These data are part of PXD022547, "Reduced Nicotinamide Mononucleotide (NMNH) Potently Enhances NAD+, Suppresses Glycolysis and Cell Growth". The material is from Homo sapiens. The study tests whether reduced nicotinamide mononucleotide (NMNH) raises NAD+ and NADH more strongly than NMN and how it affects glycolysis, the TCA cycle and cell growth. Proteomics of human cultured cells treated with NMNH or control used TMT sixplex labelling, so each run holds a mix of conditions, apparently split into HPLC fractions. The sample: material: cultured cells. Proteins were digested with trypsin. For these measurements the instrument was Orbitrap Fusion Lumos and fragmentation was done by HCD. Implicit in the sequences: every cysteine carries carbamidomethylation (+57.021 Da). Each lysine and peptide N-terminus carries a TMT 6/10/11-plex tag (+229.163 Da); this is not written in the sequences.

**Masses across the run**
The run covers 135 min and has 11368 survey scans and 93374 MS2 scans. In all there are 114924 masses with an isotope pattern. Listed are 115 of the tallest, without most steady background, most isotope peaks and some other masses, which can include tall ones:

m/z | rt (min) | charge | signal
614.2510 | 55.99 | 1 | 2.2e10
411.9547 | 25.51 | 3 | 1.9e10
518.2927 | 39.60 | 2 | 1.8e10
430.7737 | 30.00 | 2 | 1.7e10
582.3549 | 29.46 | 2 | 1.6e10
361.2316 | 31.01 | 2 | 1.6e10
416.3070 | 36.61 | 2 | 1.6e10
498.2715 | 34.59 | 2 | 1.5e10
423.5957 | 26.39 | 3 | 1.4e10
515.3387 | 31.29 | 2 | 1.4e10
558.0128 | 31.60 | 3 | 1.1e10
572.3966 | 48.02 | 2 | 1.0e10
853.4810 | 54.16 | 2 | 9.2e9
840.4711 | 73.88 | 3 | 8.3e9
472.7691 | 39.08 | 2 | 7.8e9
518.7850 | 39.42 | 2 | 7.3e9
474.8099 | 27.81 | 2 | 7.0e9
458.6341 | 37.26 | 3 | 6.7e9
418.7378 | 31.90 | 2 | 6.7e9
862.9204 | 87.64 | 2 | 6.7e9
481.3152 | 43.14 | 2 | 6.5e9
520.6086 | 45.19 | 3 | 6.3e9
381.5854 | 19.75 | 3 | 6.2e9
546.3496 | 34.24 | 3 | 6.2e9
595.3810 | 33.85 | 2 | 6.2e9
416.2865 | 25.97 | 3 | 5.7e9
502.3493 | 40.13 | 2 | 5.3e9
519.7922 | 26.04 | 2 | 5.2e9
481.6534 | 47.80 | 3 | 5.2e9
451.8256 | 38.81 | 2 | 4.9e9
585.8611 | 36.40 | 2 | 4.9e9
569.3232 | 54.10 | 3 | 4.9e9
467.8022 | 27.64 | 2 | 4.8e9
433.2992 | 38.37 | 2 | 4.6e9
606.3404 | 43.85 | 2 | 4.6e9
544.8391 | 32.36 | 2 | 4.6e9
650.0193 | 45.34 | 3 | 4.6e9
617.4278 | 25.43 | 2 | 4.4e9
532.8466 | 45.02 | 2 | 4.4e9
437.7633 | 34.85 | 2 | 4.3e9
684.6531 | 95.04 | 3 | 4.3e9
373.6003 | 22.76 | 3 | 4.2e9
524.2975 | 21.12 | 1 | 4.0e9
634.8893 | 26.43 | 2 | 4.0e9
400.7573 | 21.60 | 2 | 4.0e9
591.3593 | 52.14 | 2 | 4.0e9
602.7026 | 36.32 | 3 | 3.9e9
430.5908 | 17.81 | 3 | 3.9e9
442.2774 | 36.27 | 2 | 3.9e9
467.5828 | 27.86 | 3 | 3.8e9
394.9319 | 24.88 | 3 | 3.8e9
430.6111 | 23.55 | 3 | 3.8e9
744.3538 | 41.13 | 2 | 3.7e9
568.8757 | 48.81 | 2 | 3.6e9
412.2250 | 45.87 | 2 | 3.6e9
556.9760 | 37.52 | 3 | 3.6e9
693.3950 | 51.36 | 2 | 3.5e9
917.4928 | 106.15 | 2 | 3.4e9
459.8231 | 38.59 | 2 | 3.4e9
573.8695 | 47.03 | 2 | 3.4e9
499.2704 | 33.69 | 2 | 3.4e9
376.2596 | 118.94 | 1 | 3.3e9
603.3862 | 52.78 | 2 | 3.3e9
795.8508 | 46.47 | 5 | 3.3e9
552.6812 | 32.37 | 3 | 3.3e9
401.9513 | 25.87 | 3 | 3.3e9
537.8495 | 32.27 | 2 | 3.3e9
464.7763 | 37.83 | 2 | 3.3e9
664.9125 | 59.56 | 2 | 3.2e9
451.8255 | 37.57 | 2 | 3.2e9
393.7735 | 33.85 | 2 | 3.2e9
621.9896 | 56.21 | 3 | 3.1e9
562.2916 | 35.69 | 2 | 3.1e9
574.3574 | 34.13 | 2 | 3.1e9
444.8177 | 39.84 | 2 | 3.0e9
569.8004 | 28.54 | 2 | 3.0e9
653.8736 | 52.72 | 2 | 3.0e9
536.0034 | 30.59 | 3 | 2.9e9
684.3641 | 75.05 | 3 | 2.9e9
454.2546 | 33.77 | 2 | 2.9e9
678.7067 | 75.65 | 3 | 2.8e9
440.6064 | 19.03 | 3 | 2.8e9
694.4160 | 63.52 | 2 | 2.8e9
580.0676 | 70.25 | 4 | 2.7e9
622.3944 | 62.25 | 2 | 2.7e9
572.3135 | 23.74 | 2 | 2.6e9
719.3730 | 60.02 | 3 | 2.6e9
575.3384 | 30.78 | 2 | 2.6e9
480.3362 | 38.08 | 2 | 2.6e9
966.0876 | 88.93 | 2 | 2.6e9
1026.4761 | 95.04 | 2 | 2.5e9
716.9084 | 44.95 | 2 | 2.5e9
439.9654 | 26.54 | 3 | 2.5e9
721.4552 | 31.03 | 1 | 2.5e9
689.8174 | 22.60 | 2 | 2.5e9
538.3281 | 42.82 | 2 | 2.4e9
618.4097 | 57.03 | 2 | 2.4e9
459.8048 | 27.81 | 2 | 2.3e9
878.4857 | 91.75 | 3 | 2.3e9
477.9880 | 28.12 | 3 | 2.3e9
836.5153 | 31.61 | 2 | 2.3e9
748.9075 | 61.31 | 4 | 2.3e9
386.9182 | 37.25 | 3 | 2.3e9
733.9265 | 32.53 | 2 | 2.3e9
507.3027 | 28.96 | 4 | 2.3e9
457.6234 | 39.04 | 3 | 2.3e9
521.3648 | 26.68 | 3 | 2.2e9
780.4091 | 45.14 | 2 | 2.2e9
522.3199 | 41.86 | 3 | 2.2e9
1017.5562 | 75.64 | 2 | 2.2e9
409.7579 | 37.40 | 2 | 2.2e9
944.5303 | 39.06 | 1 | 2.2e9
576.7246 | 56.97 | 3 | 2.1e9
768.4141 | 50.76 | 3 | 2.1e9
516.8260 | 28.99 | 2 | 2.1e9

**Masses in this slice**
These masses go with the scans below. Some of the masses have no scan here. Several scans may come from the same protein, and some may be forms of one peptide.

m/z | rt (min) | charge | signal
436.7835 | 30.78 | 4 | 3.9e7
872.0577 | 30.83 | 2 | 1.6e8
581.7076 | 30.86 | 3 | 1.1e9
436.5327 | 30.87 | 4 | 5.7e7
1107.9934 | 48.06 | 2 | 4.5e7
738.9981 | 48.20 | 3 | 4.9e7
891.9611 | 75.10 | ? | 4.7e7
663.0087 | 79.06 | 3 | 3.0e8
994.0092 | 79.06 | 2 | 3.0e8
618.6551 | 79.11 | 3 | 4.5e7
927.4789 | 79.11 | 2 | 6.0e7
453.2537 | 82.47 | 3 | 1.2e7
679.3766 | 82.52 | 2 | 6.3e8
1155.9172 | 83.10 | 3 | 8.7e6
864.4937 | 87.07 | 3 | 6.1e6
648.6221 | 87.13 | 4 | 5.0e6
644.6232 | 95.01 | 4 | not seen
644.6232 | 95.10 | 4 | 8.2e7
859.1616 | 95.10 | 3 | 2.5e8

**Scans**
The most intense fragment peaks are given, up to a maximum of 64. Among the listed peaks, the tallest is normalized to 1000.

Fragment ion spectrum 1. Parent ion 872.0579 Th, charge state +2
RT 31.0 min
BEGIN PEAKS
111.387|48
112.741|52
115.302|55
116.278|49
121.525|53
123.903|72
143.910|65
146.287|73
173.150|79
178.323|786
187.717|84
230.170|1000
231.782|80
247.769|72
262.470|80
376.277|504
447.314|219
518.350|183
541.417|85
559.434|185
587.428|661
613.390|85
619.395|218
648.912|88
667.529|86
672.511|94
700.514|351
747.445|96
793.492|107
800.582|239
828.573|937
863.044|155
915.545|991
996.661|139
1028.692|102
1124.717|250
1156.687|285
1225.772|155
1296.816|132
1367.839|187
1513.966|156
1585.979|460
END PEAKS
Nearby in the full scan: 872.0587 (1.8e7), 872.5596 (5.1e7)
Explained peaks: {"230.170": "intact tag", "376.277": "y1", "447.314": "y2", "518.350": "y3", "559.434": "a1", "587.428": "b1", "613.390": "b7++", "619.395": "y4", "648.912": "b8++", "672.511": "a2", "700.514": "b2", "800.582": "a3", "828.573": "b3", "863.044": "precursor-H2O++", "915.545": "y7", "996.661": "b5", "1124.717": "b6", "1156.687": "y9", "1225.772": "b7", "1296.816": "b8", "1367.839": "b9"}
Putative peptide: KLQPAQTAAK
Posterior probability: 0.99

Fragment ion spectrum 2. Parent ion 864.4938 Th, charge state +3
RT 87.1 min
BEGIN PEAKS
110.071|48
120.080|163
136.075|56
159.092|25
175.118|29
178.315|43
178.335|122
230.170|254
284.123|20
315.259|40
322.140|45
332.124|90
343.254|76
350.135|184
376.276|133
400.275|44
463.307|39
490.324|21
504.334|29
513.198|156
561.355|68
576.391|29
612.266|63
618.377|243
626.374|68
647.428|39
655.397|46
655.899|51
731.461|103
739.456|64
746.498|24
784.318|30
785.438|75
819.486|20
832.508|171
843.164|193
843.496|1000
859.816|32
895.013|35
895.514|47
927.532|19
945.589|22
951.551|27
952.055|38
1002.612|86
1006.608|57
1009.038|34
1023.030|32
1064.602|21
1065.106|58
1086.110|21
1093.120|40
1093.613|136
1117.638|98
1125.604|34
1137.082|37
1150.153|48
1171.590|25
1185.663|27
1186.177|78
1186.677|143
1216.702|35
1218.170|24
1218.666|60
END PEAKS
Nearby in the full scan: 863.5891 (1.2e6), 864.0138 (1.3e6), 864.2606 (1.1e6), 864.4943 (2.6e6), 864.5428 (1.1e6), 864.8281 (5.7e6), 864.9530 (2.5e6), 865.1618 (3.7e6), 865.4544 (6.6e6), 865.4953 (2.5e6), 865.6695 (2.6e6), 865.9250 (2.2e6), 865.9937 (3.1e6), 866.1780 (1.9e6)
Explained peaks: {"120.080": "imm F", "136.075": "imm Y", "230.170": "intact tag", "315.259": "a1", "343.254": "b1", "376.276": "y1", "400.275": "b2", "463.307": "y2", "576.391": "y3", "626.374": "b4", "647.428": "y4", "655.397": "y9++", "655.899": "y9++ 13C", "739.456": "b5", "746.498": "y5", "843.164": "precursor-CH4SO+++", "1002.612": "b8-H2O", "1006.608": "y7"}
Putative peptide: LGPEIPLAM(ox)DRFPYVALSK
Posterior probability: 0.99

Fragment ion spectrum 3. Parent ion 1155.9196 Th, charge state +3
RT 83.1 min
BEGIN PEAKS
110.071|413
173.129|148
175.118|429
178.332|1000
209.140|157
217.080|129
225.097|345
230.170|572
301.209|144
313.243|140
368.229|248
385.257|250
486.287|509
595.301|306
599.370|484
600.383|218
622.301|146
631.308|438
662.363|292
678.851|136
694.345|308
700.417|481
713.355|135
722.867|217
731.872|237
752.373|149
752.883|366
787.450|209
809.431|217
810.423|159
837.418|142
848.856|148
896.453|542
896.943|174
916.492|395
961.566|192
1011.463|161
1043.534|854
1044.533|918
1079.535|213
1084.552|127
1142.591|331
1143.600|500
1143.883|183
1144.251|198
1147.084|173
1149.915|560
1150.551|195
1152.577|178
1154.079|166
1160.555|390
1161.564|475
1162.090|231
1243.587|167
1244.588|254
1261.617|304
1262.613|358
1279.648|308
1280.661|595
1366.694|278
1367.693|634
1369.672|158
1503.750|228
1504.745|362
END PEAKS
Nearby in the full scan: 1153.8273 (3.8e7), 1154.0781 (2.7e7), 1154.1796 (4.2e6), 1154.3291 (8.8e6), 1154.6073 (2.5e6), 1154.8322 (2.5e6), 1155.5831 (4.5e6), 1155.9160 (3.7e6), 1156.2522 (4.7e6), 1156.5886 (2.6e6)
Explained peaks: {"110.071": "imm H", "175.118": "y1", "217.080": "SE internal", "225.097": "HS internal", "230.170": "intact tag", "301.209": "b1", "368.229": "y3-NH3", "385.257": "y3", "486.287": "b3", "599.370": "b4", "662.363": "y6", "700.417": "b5", "752.373": "y13++", "787.450": "b6", "809.431": "y7", "896.453": "y8", "916.492": "b7", "1043.534": "y9", "1044.533": "y9 13C", "1084.552": "b19-NH3++", "1142.591": "y10", "1143.600": "y21-H2O++", "1152.577": "y21++", "1160.555": "b9", "1161.564": "b20++", "1243.587": "b10-H2O", "1244.588": "b10-NH3", "1261.617": "b10", "1262.613": "y11-NH3", "1279.648": "y11", "1280.661": "y11 13C", "1366.694": "y12", "1367.693": "y12 13C", "1503.750": "y13", "1504.745": "y13 13C"}
Putative peptide: AGQLTSEEDTLSLVTADHSHVFSFGGYPLR as its M+2 isotope
Posterior probability: 0.99

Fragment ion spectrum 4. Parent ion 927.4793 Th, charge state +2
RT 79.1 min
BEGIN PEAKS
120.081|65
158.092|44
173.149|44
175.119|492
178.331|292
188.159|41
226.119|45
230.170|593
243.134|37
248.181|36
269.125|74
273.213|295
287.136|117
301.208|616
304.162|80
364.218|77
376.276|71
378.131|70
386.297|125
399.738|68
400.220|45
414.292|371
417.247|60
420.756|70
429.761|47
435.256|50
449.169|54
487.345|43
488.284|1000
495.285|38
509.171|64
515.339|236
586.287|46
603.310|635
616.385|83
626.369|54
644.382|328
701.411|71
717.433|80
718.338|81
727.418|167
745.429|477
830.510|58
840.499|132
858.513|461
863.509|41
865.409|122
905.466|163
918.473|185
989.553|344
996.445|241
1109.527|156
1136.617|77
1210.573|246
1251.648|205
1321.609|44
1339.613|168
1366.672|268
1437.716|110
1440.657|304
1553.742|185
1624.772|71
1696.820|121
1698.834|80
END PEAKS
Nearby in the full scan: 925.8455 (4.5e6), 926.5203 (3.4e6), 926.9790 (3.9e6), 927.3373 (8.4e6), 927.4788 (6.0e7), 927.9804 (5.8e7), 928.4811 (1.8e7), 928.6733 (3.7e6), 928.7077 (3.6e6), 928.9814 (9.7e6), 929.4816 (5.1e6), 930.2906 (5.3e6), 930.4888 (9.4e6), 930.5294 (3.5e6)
Explained peaks: {"120.081": "imm F", "158.092": "y1-NH3", "175.119": "y1", "230.170": "intact tag", "243.134": "IE internal", "273.213": "a1", "287.136": "y2-NH3", "301.208": "b1", "304.162": "y2", "378.131": "FDD internal", "386.297": "a2", "400.220": "y3-NH3", "414.292": "b2", "417.247": "y3", "449.169": "FDDA internal", "487.345": "a3", "488.284": "y4", "509.171": "MFDD internal", "515.339": "b3", "586.287": "y5-NH3", "603.310": "y5", "616.385": "a4", "626.369": "b4-H2O", "644.382": "b4", "717.433": "a5", "718.338": "y6", "727.418": "b5-H2O", "745.429": "b5", "840.499": "b6-H2O", "858.513": "b6", "865.409": "y7", "918.473": "precursor-H2O++", "989.553": "b7", "996.445": "y8", "1109.527": "y9", "1136.617": "b8", "1210.573": "y10", "1251.648": "b9", "1321.609": "y11-H2O", "1339.613": "y11", "1366.672": "b10", "1437.716": "b11", "1440.657": "y12", "1553.742": "y13"}
Putative peptide: ALTETIMFDDAIER
Posterior probability: 0.99

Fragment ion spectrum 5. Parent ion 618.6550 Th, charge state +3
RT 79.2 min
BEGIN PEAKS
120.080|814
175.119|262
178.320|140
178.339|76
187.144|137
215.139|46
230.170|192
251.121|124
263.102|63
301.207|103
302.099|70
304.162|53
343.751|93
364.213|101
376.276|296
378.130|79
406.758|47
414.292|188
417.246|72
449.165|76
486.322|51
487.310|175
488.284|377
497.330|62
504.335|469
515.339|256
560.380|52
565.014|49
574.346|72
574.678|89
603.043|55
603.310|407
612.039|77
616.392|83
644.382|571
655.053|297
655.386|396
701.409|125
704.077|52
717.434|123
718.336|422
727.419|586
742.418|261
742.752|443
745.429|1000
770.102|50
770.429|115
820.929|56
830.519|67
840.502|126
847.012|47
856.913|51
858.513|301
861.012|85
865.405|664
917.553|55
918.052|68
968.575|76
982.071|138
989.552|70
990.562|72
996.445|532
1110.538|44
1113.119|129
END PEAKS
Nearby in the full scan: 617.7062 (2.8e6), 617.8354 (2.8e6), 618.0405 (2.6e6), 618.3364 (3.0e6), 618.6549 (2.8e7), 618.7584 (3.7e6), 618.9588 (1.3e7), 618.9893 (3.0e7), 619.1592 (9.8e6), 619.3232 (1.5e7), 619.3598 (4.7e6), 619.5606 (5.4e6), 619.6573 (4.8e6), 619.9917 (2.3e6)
Same neutral mass as scan 4, in a different charge state and at about the same time. Recurring here: that scan's y1, y2, y3, y4, y5, y6, y7 and y8.
Explained peaks: {"120.080": "imm F", "175.119": "y1", "187.144": "LT-CO internal", "215.139": "LT internal", "230.170": "intact tag", "263.102": "FD internal", "301.207": "b1", "302.099": "DDA internal", "304.162": "y2", "378.130": "FDD internal", "414.292": "b2", "417.246": "y3", "449.165": "FDDA internal", "488.284": "y4", "497.330": "b3-H2O", "515.339": "b3", "603.310": "y5", "644.382": "b4", "717.434": "a5", "718.336": "y6", "727.419": "b5-H2O", "745.429": "b5", "830.519": "a6", "840.502": "b6-H2O", "858.513": "b6", "865.405": "y7", "989.552": "b7", "990.562": "b7 13C", "996.445": "y8"}
Putative peptide: ALTETIMFDDAIER
Posterior probability: 0.99

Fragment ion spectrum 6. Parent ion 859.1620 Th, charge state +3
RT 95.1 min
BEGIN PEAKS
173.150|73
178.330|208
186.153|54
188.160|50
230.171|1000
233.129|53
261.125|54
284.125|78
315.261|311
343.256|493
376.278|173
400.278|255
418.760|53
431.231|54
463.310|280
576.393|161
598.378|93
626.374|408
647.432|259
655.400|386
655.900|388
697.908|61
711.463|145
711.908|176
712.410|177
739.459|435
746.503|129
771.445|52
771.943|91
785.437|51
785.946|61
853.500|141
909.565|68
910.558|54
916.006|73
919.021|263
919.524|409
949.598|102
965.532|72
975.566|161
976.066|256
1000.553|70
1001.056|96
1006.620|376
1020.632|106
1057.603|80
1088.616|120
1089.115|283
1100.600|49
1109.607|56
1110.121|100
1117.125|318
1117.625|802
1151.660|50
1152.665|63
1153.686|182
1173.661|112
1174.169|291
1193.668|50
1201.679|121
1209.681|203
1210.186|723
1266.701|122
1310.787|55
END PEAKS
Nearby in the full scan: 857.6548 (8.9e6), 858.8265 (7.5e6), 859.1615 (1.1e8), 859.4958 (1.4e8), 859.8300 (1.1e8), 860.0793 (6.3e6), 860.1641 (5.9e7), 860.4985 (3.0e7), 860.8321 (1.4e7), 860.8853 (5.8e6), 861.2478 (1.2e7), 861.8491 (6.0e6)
Against scan 2, this peptide measures about 16.00 Da lighter. Recurring here: that scan's b5, y1, y2, y3, y4, y5, y7 and y9++.
Explained peaks: {"230.171": "intact tag", "233.129": "PY-CO internal", "261.125": "PY internal", "284.125": "GPE internal", "315.261": "a1", "343.256": "b1", "376.278": "y1", "400.278": "b2", "431.231": "PYVA internal", "463.310": "y2", "576.393": "y3", "598.378": "a4", "626.374": "b4", "647.432": "y4", "655.400": "y9++", "655.900": "y9++ 13C", "711.463": "a5", "711.908": "b11++", "712.410": "b11++ 13C", "739.459": "b5", "746.503": "y5", "785.437": "b12++", "785.946": "b12++ 13C", "853.500": "precursor-NH3+++", "909.565": "y6", "919.021": "y14++", "919.524": "y14++ 13C", "949.598": "b7", "975.566": "y15++", "976.066": "y15++ 13C", "1000.553": "b16++", "1001.056": "b16++ 13C", "1006.620": "y7", "1020.632": "b8", "1088.616": "y17++", "1089.115": "y17++ 13C", "1100.600": "b18++", "1117.125": "y18++", "1117.625": "y18++ 13C", "1153.686": "y8", "1266.701": "b10"}
Putative peptide: LGPEIPLAMDRFPYVALSK
Posterior probability: 0.99

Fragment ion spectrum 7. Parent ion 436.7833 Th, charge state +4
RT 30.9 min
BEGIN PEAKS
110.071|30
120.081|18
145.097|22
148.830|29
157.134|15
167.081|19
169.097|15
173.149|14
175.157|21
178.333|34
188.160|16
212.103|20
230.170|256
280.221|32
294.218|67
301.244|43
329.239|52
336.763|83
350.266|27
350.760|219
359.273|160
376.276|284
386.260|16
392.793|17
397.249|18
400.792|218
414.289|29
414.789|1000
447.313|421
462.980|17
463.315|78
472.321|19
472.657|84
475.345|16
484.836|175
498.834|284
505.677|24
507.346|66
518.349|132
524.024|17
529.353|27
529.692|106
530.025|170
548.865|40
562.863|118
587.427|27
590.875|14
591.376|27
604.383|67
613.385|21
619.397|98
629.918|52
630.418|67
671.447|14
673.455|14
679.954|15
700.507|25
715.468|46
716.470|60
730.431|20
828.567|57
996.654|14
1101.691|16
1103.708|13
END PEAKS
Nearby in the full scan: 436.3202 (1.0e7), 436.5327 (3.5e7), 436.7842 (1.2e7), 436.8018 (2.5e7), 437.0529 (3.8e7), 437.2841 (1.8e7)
Explained peaks: {"169.097": "PA internal", "230.170": "intact tag", "294.218": "b1++", "350.760": "b2++", "376.276": "y1", "414.789": "b3++", "447.313": "y2", "463.315": "b4++", "498.834": "b5++", "518.349": "y3", "562.863": "b6++", "587.427": "b1", "604.383": "b7-H2O++", "613.385": "b7++", "619.397": "y4", "700.507": "b2", "730.431": "y5-NH3", "828.567": "b3", "996.654": "b5"}
Putative peptide: KLQPAQTAAK as its M+1 isotope
Posterior probability: 0.99

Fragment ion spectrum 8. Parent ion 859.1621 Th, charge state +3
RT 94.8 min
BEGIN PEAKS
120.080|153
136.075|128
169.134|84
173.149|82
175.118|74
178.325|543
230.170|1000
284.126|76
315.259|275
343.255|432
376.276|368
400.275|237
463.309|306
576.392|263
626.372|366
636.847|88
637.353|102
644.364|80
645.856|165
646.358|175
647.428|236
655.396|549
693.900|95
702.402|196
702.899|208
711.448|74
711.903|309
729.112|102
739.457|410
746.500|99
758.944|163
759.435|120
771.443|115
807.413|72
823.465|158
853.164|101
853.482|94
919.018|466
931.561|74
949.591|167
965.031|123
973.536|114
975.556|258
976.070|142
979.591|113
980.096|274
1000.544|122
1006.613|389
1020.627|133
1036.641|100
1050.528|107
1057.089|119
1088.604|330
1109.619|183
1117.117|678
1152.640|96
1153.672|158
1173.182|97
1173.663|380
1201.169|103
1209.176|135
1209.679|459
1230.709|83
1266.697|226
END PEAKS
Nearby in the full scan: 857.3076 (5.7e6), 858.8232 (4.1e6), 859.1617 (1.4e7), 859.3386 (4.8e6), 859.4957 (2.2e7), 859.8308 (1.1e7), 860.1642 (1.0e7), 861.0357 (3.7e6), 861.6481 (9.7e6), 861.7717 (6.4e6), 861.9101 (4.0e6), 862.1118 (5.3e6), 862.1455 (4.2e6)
The same precursor as scan 6 and at about the same time. Shared peaks include scan 6's y5, y7, y8, y9++, y14++, y15++, y17++ and y18++.
Explained peaks: {"120.080": "imm F", "136.075": "imm Y", "230.170": "intact tag", "284.126": "GPE internal", "315.259": "a1", "343.255": "b1", "376.276": "y1", "400.275": "b2", "463.309": "y2", "576.392": "y3", "626.372": "b4", "647.428": "y4", "655.396": "y9++", "702.899": "b11-H2O++", "711.903": "b11++", "739.457": "b5", "746.500": "y5", "853.164": "precursor-H2O+++", "853.482": "precursor-NH3+++", "919.018": "y14++", "949.591": "b7", "965.031": "b15++", "975.556": "y15++", "1000.544": "b16++", "1006.613": "y7", "1020.627": "b8", "1057.089": "b17++", "1088.604": "y17++", "1117.117": "y18++", "1153.672": "y8", "1266.697": "b10"}
Putative peptide: LGPEIPLAMDRFPYVALSK
Posterior probability: 0.99

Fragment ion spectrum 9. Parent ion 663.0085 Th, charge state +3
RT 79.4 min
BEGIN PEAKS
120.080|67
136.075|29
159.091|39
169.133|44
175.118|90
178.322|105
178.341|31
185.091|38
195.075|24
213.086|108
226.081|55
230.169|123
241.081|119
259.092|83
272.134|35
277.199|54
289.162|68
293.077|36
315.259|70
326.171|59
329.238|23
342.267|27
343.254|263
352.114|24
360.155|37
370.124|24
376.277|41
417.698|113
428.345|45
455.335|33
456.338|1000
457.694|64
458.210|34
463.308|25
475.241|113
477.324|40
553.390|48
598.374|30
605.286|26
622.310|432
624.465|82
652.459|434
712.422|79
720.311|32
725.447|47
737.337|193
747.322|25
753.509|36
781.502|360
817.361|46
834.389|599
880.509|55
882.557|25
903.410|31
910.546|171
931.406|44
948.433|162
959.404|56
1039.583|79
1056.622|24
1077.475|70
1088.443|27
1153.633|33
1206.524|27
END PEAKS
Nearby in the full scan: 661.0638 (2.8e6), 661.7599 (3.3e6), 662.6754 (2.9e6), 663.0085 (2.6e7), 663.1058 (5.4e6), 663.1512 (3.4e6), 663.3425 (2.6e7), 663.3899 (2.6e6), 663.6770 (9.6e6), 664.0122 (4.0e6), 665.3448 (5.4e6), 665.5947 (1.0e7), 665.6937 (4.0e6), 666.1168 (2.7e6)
Explained peaks: {"120.080": "imm F", "159.091": "imm W", "175.118": "y1", "185.091": "PD-CO internal", "213.086": "PD internal", "230.169": "intact tag", "241.081": "EE-H2O internal", "259.092": "EE internal", "272.134": "y2-NH3", "289.162": "y2", "315.259": "a1", "326.171": "PVE internal", "343.254": "b1", "360.155": "PDF internal", "417.698": "y6++", "428.345": "a2", "456.338": "b2", "458.210": "y3-NH3", "475.241": "y3", "553.390": "b3", "605.286": "y4-NH3", "622.310": "y4", "624.465": "a4", "652.459": "b4", "720.311": "y5-NH3", "737.337": "y5", "753.509": "a5", "781.502": "b5", "817.361": "y6-NH3", "834.389": "y6", "910.546": "b6", "931.406": "y7-NH3", "948.433": "y7", "1039.583": "b7", "1077.475": "y8", "1153.633": "b8", "1206.524": "y9"}
Putative peptide: IIPVEEENPDFWNR
Posterior probability: 0.99

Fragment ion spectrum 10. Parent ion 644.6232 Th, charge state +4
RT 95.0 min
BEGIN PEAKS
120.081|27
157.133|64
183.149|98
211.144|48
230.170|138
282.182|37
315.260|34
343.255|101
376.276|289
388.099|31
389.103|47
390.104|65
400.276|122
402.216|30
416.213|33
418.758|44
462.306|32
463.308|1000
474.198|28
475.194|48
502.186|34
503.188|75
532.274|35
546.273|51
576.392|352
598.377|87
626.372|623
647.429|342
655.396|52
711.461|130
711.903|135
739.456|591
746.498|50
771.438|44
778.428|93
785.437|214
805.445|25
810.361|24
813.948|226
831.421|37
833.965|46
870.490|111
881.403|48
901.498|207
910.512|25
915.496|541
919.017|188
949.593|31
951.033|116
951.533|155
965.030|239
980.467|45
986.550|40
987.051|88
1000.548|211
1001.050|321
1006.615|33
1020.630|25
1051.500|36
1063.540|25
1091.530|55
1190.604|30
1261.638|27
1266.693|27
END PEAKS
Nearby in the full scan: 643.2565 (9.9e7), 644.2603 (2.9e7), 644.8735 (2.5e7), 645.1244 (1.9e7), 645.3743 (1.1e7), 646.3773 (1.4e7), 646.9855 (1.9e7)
The same neutral mass as scan 6, in a different charge state and at about the same time. Shared peaks include that scan's y1, y2, y3, y4, y5, y7, y9++ and y14++.
Explained peaks: {"120.081": "imm F", "183.149": "IP-CO internal", "211.144": "IP internal", "230.170": "intact tag", "282.182": "PLA internal", "315.260": "a1", "343.255": "b1", "376.276": "y1", "400.276": "b2", "463.308": "y2", "576.392": "y3", "598.377": "a4", "626.372": "b4", "647.429": "y4", "655.396": "y9++", "711.461": "a5", "711.903": "b11++", "739.456": "b5", "746.498": "y5", "778.428": "y11++", "785.437": "b12++", "813.948": "y12++", "833.965": "b13++", "870.490": "y13++", "915.496": "b14++", "919.017": "y14++", "949.593": "b7", "965.030": "b15++", "1000.548": "b16++", "1001.050": "b16++ 13C", "1006.615": "y7", "1020.630": "b8", "1266.693": "b10"}
Putative peptide: LGPEIPLAMDRFPYVALSK
Posterior probability: 0.99

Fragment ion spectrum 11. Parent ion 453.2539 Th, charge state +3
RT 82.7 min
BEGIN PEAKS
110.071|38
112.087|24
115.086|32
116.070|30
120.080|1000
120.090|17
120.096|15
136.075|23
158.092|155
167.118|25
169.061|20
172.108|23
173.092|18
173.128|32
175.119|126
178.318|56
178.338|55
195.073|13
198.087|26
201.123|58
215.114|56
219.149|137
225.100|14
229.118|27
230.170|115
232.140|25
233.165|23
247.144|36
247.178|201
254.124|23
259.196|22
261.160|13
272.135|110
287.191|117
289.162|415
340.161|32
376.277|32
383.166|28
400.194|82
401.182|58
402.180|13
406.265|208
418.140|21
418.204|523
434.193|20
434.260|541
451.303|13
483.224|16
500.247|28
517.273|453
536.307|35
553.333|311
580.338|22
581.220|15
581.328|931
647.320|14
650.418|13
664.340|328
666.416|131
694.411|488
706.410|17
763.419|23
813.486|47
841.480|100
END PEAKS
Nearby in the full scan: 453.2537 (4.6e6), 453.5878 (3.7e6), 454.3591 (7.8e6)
Explained peaks: {"112.087": "imm R-NH3", "120.080": "imm F", "158.092": "y1-NH3", "175.119": "y1", "201.123": "VE-CO internal", "215.114": "y2-NH3", "219.149": "FV-CO internal", "229.118": "VE internal", "230.170": "intact tag", "232.140": "y2", "233.165": "FL-CO internal", "247.144": "FV internal", "259.196": "a1", "261.160": "FL internal", "272.135": "y3-NH3", "287.191": "b1", "289.162": "y3", "400.194": "y4-H2O", "401.182": "y4-NH3", "406.265": "a2", "418.204": "y4", "434.260": "b2", "500.247": "y5-NH3", "517.273": "y5", "553.333": "a3", "581.328": "b3", "647.320": "y6-NH3", "664.340": "y6", "666.416": "a4", "694.411": "b4", "813.486": "a5", "841.480": "b5"}
Putative peptide: GFFLFVEGGR
Posterior probability: 0.99

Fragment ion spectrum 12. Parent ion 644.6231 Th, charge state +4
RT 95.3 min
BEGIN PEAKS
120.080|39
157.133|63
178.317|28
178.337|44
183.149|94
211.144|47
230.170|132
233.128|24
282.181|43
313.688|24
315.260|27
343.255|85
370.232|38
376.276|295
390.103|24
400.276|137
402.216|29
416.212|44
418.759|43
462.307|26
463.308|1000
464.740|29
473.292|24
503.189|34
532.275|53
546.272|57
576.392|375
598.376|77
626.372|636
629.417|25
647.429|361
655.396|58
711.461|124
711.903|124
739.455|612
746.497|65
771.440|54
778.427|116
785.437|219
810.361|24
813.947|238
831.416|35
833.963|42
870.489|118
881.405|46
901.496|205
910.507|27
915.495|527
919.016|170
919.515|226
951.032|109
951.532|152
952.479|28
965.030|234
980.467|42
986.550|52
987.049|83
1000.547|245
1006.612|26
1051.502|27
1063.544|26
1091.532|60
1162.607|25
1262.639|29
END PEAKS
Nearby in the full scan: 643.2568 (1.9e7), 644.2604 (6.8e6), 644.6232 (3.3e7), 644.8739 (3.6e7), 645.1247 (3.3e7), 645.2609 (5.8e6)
The same precursor as scan 10 and at about the same time. The peaks in common include scan 10's y4, y5, y7, y9++, y11++, y12++, y13++ and y14++.
Explained peaks: {"120.080": "imm F", "183.149": "IP-CO internal", "211.144": "IP internal", "230.170": "intact tag", "282.181": "PLA internal", "315.260": "a1", "343.255": "b1", "376.276": "y1", "400.276": "b2", "463.308": "y2", "576.392": "y3", "598.376": "a4", "626.372": "b4", "629.417": "y4-H2O", "647.429": "y4", "655.396": "y9++", "711.461": "a5", "711.903": "b11++", "739.455": "b5", "746.497": "y5", "778.427": "y11++", "785.437": "b12++", "813.947": "y12++", "833.963": "b13++", "870.489": "y13++", "910.507": "y14-NH3++", "915.495": "b14++", "919.016": "y14++", "919.515": "y14++ 13C", "965.030": "b15++", "1000.547": "b16++", "1006.612": "y7"}
Putative peptide: LGPEIPLAMDRFPYVALSK
Posterior probability: 0.99

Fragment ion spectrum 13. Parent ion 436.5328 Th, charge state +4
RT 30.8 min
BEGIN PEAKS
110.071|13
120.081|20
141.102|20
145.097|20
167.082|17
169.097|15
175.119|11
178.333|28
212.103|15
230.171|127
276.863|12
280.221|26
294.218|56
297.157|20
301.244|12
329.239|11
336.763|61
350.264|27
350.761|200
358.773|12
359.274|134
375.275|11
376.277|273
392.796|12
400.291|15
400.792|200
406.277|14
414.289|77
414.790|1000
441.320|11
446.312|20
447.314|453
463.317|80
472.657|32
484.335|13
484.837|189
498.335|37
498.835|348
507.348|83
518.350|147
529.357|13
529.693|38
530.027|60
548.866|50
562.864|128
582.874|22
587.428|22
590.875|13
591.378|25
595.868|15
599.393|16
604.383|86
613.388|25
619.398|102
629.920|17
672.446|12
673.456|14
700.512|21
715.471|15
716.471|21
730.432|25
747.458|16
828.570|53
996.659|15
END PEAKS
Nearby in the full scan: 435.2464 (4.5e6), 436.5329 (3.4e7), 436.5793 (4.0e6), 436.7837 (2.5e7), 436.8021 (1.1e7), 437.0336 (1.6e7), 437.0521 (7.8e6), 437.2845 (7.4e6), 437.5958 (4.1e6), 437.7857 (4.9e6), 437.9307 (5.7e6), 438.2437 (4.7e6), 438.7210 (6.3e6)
The same neutral mass as scan 1, at another charge and at about the same time. Shared peaks include scan 1's b2, b3, b5, b7++, y1, y2, y3 and y4.
Explained peaks: {"141.102": "PA-CO internal", "169.097": "PA internal", "230.171": "intact tag", "294.218": "b1++", "297.157": "QPA internal", "350.761": "b2++", "376.277": "y1", "406.277": "b3-NH3++", "414.790": "b3++", "447.314": "y2", "463.317": "b4++", "498.835": "b5++", "518.350": "y3", "562.864": "b6++", "587.428": "b1", "604.383": "b7-H2O++", "613.388": "b7++", "619.398": "y4", "700.512": "b2", "730.432": "y5-NH3", "747.458": "y5", "828.570": "b3", "996.659": "b5"}
Putative peptide: KLQPAQTAAK
Posterior probability: 0.99

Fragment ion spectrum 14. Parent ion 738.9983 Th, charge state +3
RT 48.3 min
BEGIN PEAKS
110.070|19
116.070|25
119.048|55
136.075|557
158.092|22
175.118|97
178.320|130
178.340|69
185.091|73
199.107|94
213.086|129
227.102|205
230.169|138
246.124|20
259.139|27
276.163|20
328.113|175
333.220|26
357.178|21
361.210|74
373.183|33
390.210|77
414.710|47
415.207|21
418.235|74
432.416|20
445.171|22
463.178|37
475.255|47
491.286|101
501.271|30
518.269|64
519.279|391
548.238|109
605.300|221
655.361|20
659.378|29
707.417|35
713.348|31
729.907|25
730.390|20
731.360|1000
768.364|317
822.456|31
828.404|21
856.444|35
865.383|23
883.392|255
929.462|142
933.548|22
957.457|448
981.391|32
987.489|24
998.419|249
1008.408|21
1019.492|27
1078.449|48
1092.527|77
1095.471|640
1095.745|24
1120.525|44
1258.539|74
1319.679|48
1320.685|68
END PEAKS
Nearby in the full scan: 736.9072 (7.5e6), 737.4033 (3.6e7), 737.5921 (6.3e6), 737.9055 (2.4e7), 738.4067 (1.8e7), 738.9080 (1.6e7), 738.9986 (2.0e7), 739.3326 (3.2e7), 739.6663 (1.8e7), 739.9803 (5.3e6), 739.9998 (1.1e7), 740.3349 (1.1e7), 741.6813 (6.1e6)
Explained peaks: {"136.075": "imm Y", "158.092": "y1-NH3", "175.118": "y1", "185.091": "PD-CO internal", "199.107": "TP internal", "213.086": "PD internal", "227.102": "PE internal", "230.169": "intact tag", "259.139": "y2-NH3", "276.163": "y2", "328.113": "PDD internal", "333.220": "a1", "361.210": "b1", "373.183": "y4-NH3", "390.210": "y4", "418.235": "b2", "491.286": "a3", "501.271": "b3-H2O", "518.269": "y5", "519.279": "b3", "548.238": "y10++", "605.300": "y6", "713.348": "b5-H2O", "731.360": "b5", "768.364": "y7", "828.404": "b6", "865.383": "y8-H2O", "883.392": "y8", "929.462": "a7", "957.457": "b7", "981.391": "y9-NH3", "998.419": "y9", "1078.449": "y10-NH3", "1092.527": "a8", "1095.471": "y10", "1120.525": "b8", "1258.539": "y11"}
Putative peptide: MGTPDPEYPDDYSQGGTR
Posterior probability: 0.99

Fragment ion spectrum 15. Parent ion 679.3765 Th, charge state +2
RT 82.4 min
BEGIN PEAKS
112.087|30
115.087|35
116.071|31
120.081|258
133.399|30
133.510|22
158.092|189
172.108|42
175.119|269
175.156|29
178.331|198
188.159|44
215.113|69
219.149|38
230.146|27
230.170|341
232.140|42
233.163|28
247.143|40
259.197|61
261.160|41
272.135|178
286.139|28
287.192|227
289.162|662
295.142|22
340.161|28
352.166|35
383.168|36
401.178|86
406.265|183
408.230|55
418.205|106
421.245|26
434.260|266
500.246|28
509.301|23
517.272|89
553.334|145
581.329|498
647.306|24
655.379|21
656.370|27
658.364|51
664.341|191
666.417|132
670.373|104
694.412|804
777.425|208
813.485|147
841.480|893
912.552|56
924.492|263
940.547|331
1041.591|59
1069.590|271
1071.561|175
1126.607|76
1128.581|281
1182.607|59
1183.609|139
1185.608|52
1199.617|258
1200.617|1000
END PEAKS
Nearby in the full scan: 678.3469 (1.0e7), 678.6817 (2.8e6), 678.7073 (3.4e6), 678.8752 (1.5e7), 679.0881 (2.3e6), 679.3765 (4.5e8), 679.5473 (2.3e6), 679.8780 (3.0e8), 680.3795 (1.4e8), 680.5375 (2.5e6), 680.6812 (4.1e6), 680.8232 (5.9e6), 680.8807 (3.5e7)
The same neutral mass as scan 11, at another charge and at about the same time. Shared peaks include scan 11's b4, b5, y1, y2, y3, y4, y5 and y6.
Explained peaks: {"112.087": "imm R-NH3", "120.081": "imm F", "158.092": "y1-NH3", "175.119": "y1", "215.113": "y2-NH3", "219.149": "FV-CO internal", "230.170": "intact tag", "232.140": "y2", "233.163": "FL-CO internal", "247.143": "FV internal", "259.197": "a1", "261.160": "FL internal", "272.135": "y3-NH3", "286.139": "VEG internal", "287.192": "b1", "289.162": "y3", "295.142": "FF internal", "401.178": "y4-NH3", "406.265": "a2", "408.230": "FFL internal", "418.205": "y4", "434.260": "b2", "500.246": "y5-NH3", "517.272": "y5", "553.334": "a3", "581.329": "b3", "664.341": "y6", "666.417": "a4", "670.373": "precursor-H2O++", "694.412": "b4", "777.425": "y7", "813.485": "a5", "841.480": "b5", "912.552": "a6", "924.492": "y8", "940.547": "b6", "1041.591": "a7", "1069.590": "b7", "1071.561": "y9", "1126.607": "b8"}
Putative peptide: GFFLFVEGGR
Posterior probability: 0.99

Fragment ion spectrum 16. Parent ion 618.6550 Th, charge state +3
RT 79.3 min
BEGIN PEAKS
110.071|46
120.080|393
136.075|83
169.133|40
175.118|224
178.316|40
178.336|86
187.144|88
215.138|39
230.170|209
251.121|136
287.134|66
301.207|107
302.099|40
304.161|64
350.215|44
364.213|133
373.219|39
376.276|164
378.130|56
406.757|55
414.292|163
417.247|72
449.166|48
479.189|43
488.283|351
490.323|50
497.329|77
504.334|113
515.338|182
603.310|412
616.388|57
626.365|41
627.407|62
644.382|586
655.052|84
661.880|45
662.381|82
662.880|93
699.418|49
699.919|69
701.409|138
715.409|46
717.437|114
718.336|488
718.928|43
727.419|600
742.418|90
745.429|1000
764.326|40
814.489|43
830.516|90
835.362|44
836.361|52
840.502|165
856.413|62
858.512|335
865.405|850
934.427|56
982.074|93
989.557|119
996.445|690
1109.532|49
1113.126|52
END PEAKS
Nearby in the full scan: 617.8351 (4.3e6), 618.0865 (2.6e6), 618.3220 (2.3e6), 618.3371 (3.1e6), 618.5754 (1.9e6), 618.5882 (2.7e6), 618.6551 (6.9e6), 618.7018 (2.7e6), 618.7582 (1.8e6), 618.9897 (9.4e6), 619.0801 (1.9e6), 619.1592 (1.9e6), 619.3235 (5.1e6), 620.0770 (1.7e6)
Same precursor as scan 5 and at about the same time. Recurring here: scan 5's y1, y2, y3, y4, y5, y6, y7 and y8.
Explained peaks: {"120.080": "imm F", "175.118": "y1", "187.144": "LT-CO internal", "215.138": "LT internal", "230.170": "intact tag", "287.134": "y2-NH3", "301.207": "b1", "302.099": "DDA internal", "304.161": "y2", "378.130": "FDD internal", "414.292": "b2", "417.247": "y3", "449.166": "FDDA internal", "488.283": "y4", "497.329": "b3-H2O", "515.338": "b3", "603.310": "y5", "616.388": "a4", "626.365": "b4-H2O", "644.382": "b4", "717.437": "a5", "718.336": "y6", "727.419": "b5-H2O", "745.429": "b5", "830.516": "a6", "840.502": "b6-H2O", "858.512": "b6", "865.405": "y7", "989.557": "b7", "996.445": "y8", "1109.532": "y9"}
Putative peptide: ALTETIMFDDAIER
Posterior probability: 0.99

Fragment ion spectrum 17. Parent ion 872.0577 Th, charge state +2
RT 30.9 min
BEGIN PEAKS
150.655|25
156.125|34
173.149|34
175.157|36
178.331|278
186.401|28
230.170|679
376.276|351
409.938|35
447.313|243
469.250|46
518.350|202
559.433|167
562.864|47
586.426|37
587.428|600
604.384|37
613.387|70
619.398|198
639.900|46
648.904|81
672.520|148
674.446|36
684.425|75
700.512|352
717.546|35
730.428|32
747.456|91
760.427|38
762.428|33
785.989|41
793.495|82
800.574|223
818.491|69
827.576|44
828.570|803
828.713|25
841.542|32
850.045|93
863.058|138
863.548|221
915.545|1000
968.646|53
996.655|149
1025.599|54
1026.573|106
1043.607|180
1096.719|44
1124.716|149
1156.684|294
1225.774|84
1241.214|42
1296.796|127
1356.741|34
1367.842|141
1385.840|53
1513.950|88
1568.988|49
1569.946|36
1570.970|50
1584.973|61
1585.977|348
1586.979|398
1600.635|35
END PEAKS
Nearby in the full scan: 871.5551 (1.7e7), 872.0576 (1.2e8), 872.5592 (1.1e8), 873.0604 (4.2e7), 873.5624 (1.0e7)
Same precursor as scan 1 and at about the same time. Shared peaks include scan 1's b8++, b9, y1, y2, y3, y4, y7 and y9.
Explained peaks: {"230.170": "intact tag", "376.276": "y1", "447.313": "y2", "518.350": "y3", "559.433": "a1", "562.864": "b6++", "587.428": "b1", "604.384": "b7-H2O++", "613.387": "b7++", "619.398": "y4", "639.900": "b8-H2O++", "648.904": "b8++", "672.520": "a2", "684.425": "b9++", "700.512": "b2", "730.428": "y5-NH3", "747.456": "y5", "800.574": "a3", "818.491": "y6", "828.570": "b3", "863.058": "precursor-H2O++", "863.548": "precursor-NH3++", "915.545": "y7", "996.655": "b5", "1025.599": "y8-H2O", "1026.573": "y8-NH3", "1043.607": "y8", "1096.719": "a6", "1124.716": "b6", "1156.684": "y9", "1225.774": "b7", "1296.796": "b8", "1367.842": "b9"}
Putative peptide: KLQPAQTAAK
Posterior probability: 0.99

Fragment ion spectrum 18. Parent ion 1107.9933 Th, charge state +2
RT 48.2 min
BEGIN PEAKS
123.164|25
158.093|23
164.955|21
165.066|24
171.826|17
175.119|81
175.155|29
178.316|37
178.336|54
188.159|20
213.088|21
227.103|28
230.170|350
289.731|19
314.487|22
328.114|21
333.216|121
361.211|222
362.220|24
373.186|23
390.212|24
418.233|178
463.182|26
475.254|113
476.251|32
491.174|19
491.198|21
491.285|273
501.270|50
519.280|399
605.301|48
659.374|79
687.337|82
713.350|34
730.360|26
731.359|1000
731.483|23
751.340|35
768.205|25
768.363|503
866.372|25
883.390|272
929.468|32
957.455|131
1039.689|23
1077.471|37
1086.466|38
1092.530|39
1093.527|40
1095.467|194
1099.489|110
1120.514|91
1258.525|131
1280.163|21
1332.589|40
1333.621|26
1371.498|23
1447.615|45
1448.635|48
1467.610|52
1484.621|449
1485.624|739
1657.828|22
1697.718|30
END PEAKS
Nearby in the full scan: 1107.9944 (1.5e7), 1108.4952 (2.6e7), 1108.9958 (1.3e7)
Same neutral mass as scan 14, at another charge and at about the same time. Recurring here: that scan's b8, y1, y4, y6, y7, y8, y10 and y11.
Explained peaks: {"158.093": "y1-NH3", "175.119": "y1", "213.088": "PD internal", "227.103": "PE internal", "230.170": "intact tag", "328.114": "PDD internal", "333.216": "a1", "361.211": "b1", "373.186": "y4-NH3", "390.212": "y4", "418.233": "b2", "491.174": "YPDD internal", "491.198": "y9-NH3++", "491.285": "a3", "501.270": "b3-H2O", "519.280": "b3", "605.301": "y6", "713.350": "b5-H2O", "731.359": "b5", "751.340": "y7-NH3", "768.363": "y7", "866.372": "y8-NH3", "883.390": "y8", "957.455": "b7", "1077.471": "y10-H2O", "1092.530": "a8", "1093.527": "a8 13C", "1095.467": "y10", "1099.489": "precursor-NH3++", "1120.514": "b8", "1258.525": "y11", "1332.589": "b10", "1447.615": "b11", "1467.610": "y13-NH3", "1484.621": "y13", "1485.624": "y13 13C", "1697.718": "b13"}
Putative peptide: MGTPDPEYPDDYSQGGTR
Posterior probability: 0.99

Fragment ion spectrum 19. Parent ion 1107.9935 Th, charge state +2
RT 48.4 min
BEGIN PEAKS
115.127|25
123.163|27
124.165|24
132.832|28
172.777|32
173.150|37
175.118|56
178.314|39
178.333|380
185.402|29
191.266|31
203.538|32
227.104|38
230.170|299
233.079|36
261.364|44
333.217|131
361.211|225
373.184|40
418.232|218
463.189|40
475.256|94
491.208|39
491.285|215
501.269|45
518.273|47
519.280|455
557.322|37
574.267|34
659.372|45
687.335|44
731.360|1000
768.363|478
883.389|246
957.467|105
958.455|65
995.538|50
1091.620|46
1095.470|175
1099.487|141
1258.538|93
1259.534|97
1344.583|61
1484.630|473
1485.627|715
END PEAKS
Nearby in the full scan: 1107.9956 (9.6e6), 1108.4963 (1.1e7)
The same precursor as scan 18 and at about the same time. Shared peaks include scan 18's b3, b5, y1, y7, y8, y10, y11 and y13.
Explained peaks: {"175.118": "y1", "227.104": "PE internal", "230.170": "intact tag", "333.217": "a1", "361.211": "b1", "373.184": "y4-NH3", "418.232": "b2", "491.285": "a3", "501.269": "b3-H2O", "518.273": "y5", "519.280": "b3", "731.360": "b5", "768.363": "y7", "883.389": "y8", "1095.470": "y10", "1099.487": "precursor-NH3++", "1258.538": "y11", "1259.534": "y11 13C", "1484.630": "y13", "1485.627": "y13 13C"}
Putative peptide: MGTPDPEYPDDYSQGGTR
Posterior probability: 0.99

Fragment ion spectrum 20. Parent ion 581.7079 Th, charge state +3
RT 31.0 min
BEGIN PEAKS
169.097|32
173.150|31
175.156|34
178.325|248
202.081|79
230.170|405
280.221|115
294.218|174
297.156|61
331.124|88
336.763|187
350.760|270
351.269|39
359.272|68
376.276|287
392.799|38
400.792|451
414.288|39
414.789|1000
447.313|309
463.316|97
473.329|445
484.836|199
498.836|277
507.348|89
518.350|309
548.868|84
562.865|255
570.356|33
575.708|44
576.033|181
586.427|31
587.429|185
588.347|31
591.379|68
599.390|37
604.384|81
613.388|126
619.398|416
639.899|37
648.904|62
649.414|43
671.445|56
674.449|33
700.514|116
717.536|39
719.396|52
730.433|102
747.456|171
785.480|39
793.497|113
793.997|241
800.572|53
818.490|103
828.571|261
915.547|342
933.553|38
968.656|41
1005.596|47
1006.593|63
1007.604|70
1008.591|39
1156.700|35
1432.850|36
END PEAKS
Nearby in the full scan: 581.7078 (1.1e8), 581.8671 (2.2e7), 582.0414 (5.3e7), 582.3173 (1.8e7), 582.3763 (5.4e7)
Same neutral mass as scan 13, in a different charge state and at about the same time. The peaks in common include that scan's b5++, b6++, b7++, y1, y2, y3, y4 and y5.
Explained peaks: {"169.097": "PA internal", "230.170": "intact tag", "294.218": "b1++", "297.156": "QPA internal", "350.760": "b2++", "376.276": "y1", "414.789": "b3++", "447.313": "y2", "463.316": "b4++", "498.836": "b5++", "518.350": "y3", "562.865": "b6++", "575.708": "precursor-H2O+++", "576.033": "precursor-NH3+++", "587.429": "b1", "604.384": "b7-H2O++", "613.388": "b7++", "619.398": "y4", "639.899": "b8-H2O++", "648.904": "b8++", "700.514": "b2", "730.433": "y5-NH3", "747.456": "y5", "800.572": "a3", "818.490": "y6", "828.571": "b3", "915.547": "y7", "1156.700": "y9"}
Putative peptide: KLQPAQTAAK
Posterior probability: 0.99

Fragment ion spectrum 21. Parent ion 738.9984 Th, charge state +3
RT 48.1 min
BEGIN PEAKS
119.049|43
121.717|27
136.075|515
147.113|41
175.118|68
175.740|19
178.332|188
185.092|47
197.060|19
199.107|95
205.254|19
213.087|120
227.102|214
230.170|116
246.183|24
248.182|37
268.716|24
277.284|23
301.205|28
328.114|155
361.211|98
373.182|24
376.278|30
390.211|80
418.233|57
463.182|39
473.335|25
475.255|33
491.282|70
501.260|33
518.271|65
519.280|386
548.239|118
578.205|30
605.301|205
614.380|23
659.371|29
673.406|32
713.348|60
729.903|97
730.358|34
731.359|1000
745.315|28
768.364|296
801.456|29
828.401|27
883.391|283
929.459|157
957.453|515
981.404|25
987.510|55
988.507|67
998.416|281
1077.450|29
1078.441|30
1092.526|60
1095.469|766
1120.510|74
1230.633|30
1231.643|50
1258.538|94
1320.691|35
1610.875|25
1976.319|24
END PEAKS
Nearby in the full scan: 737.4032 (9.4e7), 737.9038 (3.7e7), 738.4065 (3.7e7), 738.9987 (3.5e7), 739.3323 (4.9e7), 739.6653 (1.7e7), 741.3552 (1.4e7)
The same precursor as scan 14 and at about the same time. The peaks in common include scan 14's y5, y6, y7, y8, y9, y10, y10++ and y11.
Explained peaks: {"136.075": "imm Y", "175.118": "y1", "185.092": "PD-CO internal", "199.107": "TP internal", "213.087": "PD internal", "227.102": "PE internal", "230.170": "intact tag", "328.114": "PDD internal", "361.211": "b1", "373.182": "y4-NH3", "390.211": "y4", "418.233": "b2", "491.282": "a3", "518.271": "y5", "519.280": "b3", "548.239": "y10++", "605.301": "y6", "713.348": "b5-H2O", "731.359": "b5", "768.364": "y7", "883.391": "y8", "929.459": "a7", "957.453": "b7", "998.416": "y9", "1077.450": "y10-H2O", "1078.441": "y10-NH3", "1092.526": "a8", "1095.469": "y10", "1120.510": "b8", "1258.538": "y11"}
Putative peptide: MGTPDPEYPDDYSQGGTR
Posterior probability: 0.99

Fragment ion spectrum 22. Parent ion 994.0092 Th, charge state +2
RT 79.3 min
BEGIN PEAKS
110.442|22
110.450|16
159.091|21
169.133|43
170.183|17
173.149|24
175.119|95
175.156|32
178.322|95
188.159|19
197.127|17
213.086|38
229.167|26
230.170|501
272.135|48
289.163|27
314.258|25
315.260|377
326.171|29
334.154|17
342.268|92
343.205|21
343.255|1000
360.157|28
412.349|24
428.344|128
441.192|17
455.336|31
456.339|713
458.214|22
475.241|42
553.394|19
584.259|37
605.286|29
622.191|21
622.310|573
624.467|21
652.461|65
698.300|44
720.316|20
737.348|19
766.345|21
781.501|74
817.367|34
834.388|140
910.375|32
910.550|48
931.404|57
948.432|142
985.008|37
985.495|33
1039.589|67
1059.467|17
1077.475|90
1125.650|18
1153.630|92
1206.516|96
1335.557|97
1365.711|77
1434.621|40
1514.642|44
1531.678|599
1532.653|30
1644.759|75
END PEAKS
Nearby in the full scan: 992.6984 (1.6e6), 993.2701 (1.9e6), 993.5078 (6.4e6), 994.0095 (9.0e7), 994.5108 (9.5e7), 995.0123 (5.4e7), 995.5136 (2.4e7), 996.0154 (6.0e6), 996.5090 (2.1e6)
Same neutral mass as scan 9, in a different charge state and at about the same time. Recurring here: scan 9's y1, y2, y3, y4, y6, y7, y8 and y9.
Explained peaks: {"159.091": "imm W", "169.133": "PV-CO internal", "175.119": "y1", "197.127": "PV internal", "213.086": "PD internal", "230.170": "intact tag", "272.135": "y2-NH3", "289.163": "y2", "315.260": "a1", "326.171": "PVE internal", "334.154": "FW internal", "343.255": "b1", "360.157": "PDF internal", "428.344": "a2", "456.339": "b2", "458.214": "y3-NH3", "475.241": "y3", "553.394": "b3", "584.259": "PVEEE internal", "605.286": "y4-NH3", "622.310": "y4", "624.467": "a4", "652.461": "b4", "698.300": "PVEEEN internal", "720.316": "y5-NH3", "766.345": "y12++", "781.501": "b5", "817.367": "y6-NH3", "834.388": "y6", "910.550": "b6", "931.404": "y7-NH3", "948.432": "y7", "985.008": "precursor-H2O++", "985.495": "precursor-NH3++", "1039.589": "b7", "1059.467": "y8-H2O", "1077.475": "y8", "1153.630": "b8", "1206.516": "y9", "1335.557": "y10", "1365.711": "b10", "1434.621": "y11", "1514.642": "y12-NH3", "1531.678": "y12", "1644.759": "y13"}
Putative peptide: IIPVEEENPDFWNR
Posterior probability: 0.99

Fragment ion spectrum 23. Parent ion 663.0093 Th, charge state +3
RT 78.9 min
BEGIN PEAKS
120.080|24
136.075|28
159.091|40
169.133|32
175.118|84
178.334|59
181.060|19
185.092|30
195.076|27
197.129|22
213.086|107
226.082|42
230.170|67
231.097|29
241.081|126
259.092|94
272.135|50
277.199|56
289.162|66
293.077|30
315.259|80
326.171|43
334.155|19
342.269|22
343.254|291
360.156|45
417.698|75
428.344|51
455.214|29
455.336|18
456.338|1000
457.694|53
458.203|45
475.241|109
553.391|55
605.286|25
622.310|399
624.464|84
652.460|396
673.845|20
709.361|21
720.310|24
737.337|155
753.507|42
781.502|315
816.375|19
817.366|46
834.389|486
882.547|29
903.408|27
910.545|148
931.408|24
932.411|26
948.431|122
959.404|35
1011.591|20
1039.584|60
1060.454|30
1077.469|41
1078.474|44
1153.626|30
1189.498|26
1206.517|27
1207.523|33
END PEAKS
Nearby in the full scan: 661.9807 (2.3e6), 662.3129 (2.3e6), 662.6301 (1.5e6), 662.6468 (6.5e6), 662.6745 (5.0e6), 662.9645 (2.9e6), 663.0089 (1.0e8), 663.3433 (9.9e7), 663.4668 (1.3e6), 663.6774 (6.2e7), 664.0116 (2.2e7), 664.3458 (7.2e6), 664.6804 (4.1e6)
The same neutral mass as scan 22, in a different charge state and at about the same time. Recurring here: that scan's y1, y2, y3, y4, y6, y7, y8 and y9.
Explained peaks: {"120.080": "imm F", "159.091": "imm W", "169.133": "PV-CO internal", "175.118": "y1", "185.092": "PD-CO internal", "197.129": "PV internal", "213.086": "PD internal", "230.170": "intact tag", "231.097": "EE-CO internal", "241.081": "EE-H2O internal", "259.092": "EE internal", "272.135": "y2-NH3", "289.162": "y2", "315.259": "a1", "326.171": "PVE internal", "334.155": "FW internal", "343.254": "b1", "360.156": "PDF internal", "417.698": "y6++", "428.344": "a2", "455.214": "PVEE internal", "456.338": "b2", "475.241": "y3", "553.391": "b3", "605.286": "y4-NH3", "622.310": "y4", "624.464": "a4", "652.460": "b4", "720.310": "y5-NH3", "737.337": "y5", "753.507": "a5", "781.502": "b5", "816.375": "y6-H2O", "817.366": "y6-NH3", "834.389": "y6", "882.547": "a6", "910.545": "b6", "931.408": "y7-NH3", "932.411": "y7-NH3 13C", "948.431": "y7", "1011.591": "a7", "1039.584": "b7", "1060.454": "y8-NH3", "1077.469": "y8", "1078.474": "y8 13C", "1153.626": "b8", "1189.498": "y9-NH3", "1206.517": "y9", "1207.523": "y9 13C"}
Putative peptide: IIPVEEENPDFWNR
Posterior probability: 0.99

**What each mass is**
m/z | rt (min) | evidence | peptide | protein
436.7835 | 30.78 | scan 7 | KLQPAQTAAK as its M+1 isotope | ALPP (or a close relative)
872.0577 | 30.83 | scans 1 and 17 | KLQPAQTAAK | ALPP (or a close relative)
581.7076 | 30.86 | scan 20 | KLQPAQTAAK | ALPP (or a close relative)
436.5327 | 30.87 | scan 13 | KLQPAQTAAK | ALPP (or a close relative)
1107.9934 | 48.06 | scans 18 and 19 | MGTPDPEYPDDYSQGGTR | ALPP (or a close relative)
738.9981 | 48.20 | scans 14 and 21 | MGTPDPEYPDDYSQGGTR | ALPP (or a close relative)
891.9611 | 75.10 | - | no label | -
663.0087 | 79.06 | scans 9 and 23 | IIPVEEENPDFWNR | ALPP (or a close relative)
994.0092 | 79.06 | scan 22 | IIPVEEENPDFWNR | ALPP (or a close relative)
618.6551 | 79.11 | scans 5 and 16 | ALTETIMFDDAIER | ALPP (or a close relative)
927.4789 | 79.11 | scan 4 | ALTETIMFDDAIER | ALPP (or a close relative)
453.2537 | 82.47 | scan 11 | GFFLFVEGGR | ALPP (or a close relative)
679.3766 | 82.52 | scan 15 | GFFLFVEGGR | ALPP (or a close relative)
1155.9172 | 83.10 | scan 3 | AGQLTSEEDTLSLVTADHSHVFSFGGYPLR as its M+2 isotope | ALPP (or a close relative)
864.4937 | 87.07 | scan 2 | LGPEIPLAM(ox)DRFPYVALSK | ALPP
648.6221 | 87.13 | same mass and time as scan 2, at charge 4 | LGPEIPLAM(ox)DRFPYVALSK | ALPP
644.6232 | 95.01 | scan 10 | LGPEIPLAMDRFPYVALSK | ALPP
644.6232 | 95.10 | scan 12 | LGPEIPLAMDRFPYVALSK | ALPP
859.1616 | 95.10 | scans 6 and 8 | LGPEIPLAMDRFPYVALSK | ALPP

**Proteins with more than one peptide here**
- Scans 1, 2, 3, 4, 5, 6, 7, 8, 9, 10, 11, 12, 13, 14, 15, 16, 17, 18, 19, 20, 21, 22 and 23: 7 peptides of Alkaline phosphatase, placental type (ALPP, P05187). These scans cover residues 23-36, 47-56, 85-103, 232-249, 327-336 and 349-392 of its 535 residues. 6 of the peptides could also come from a close relative.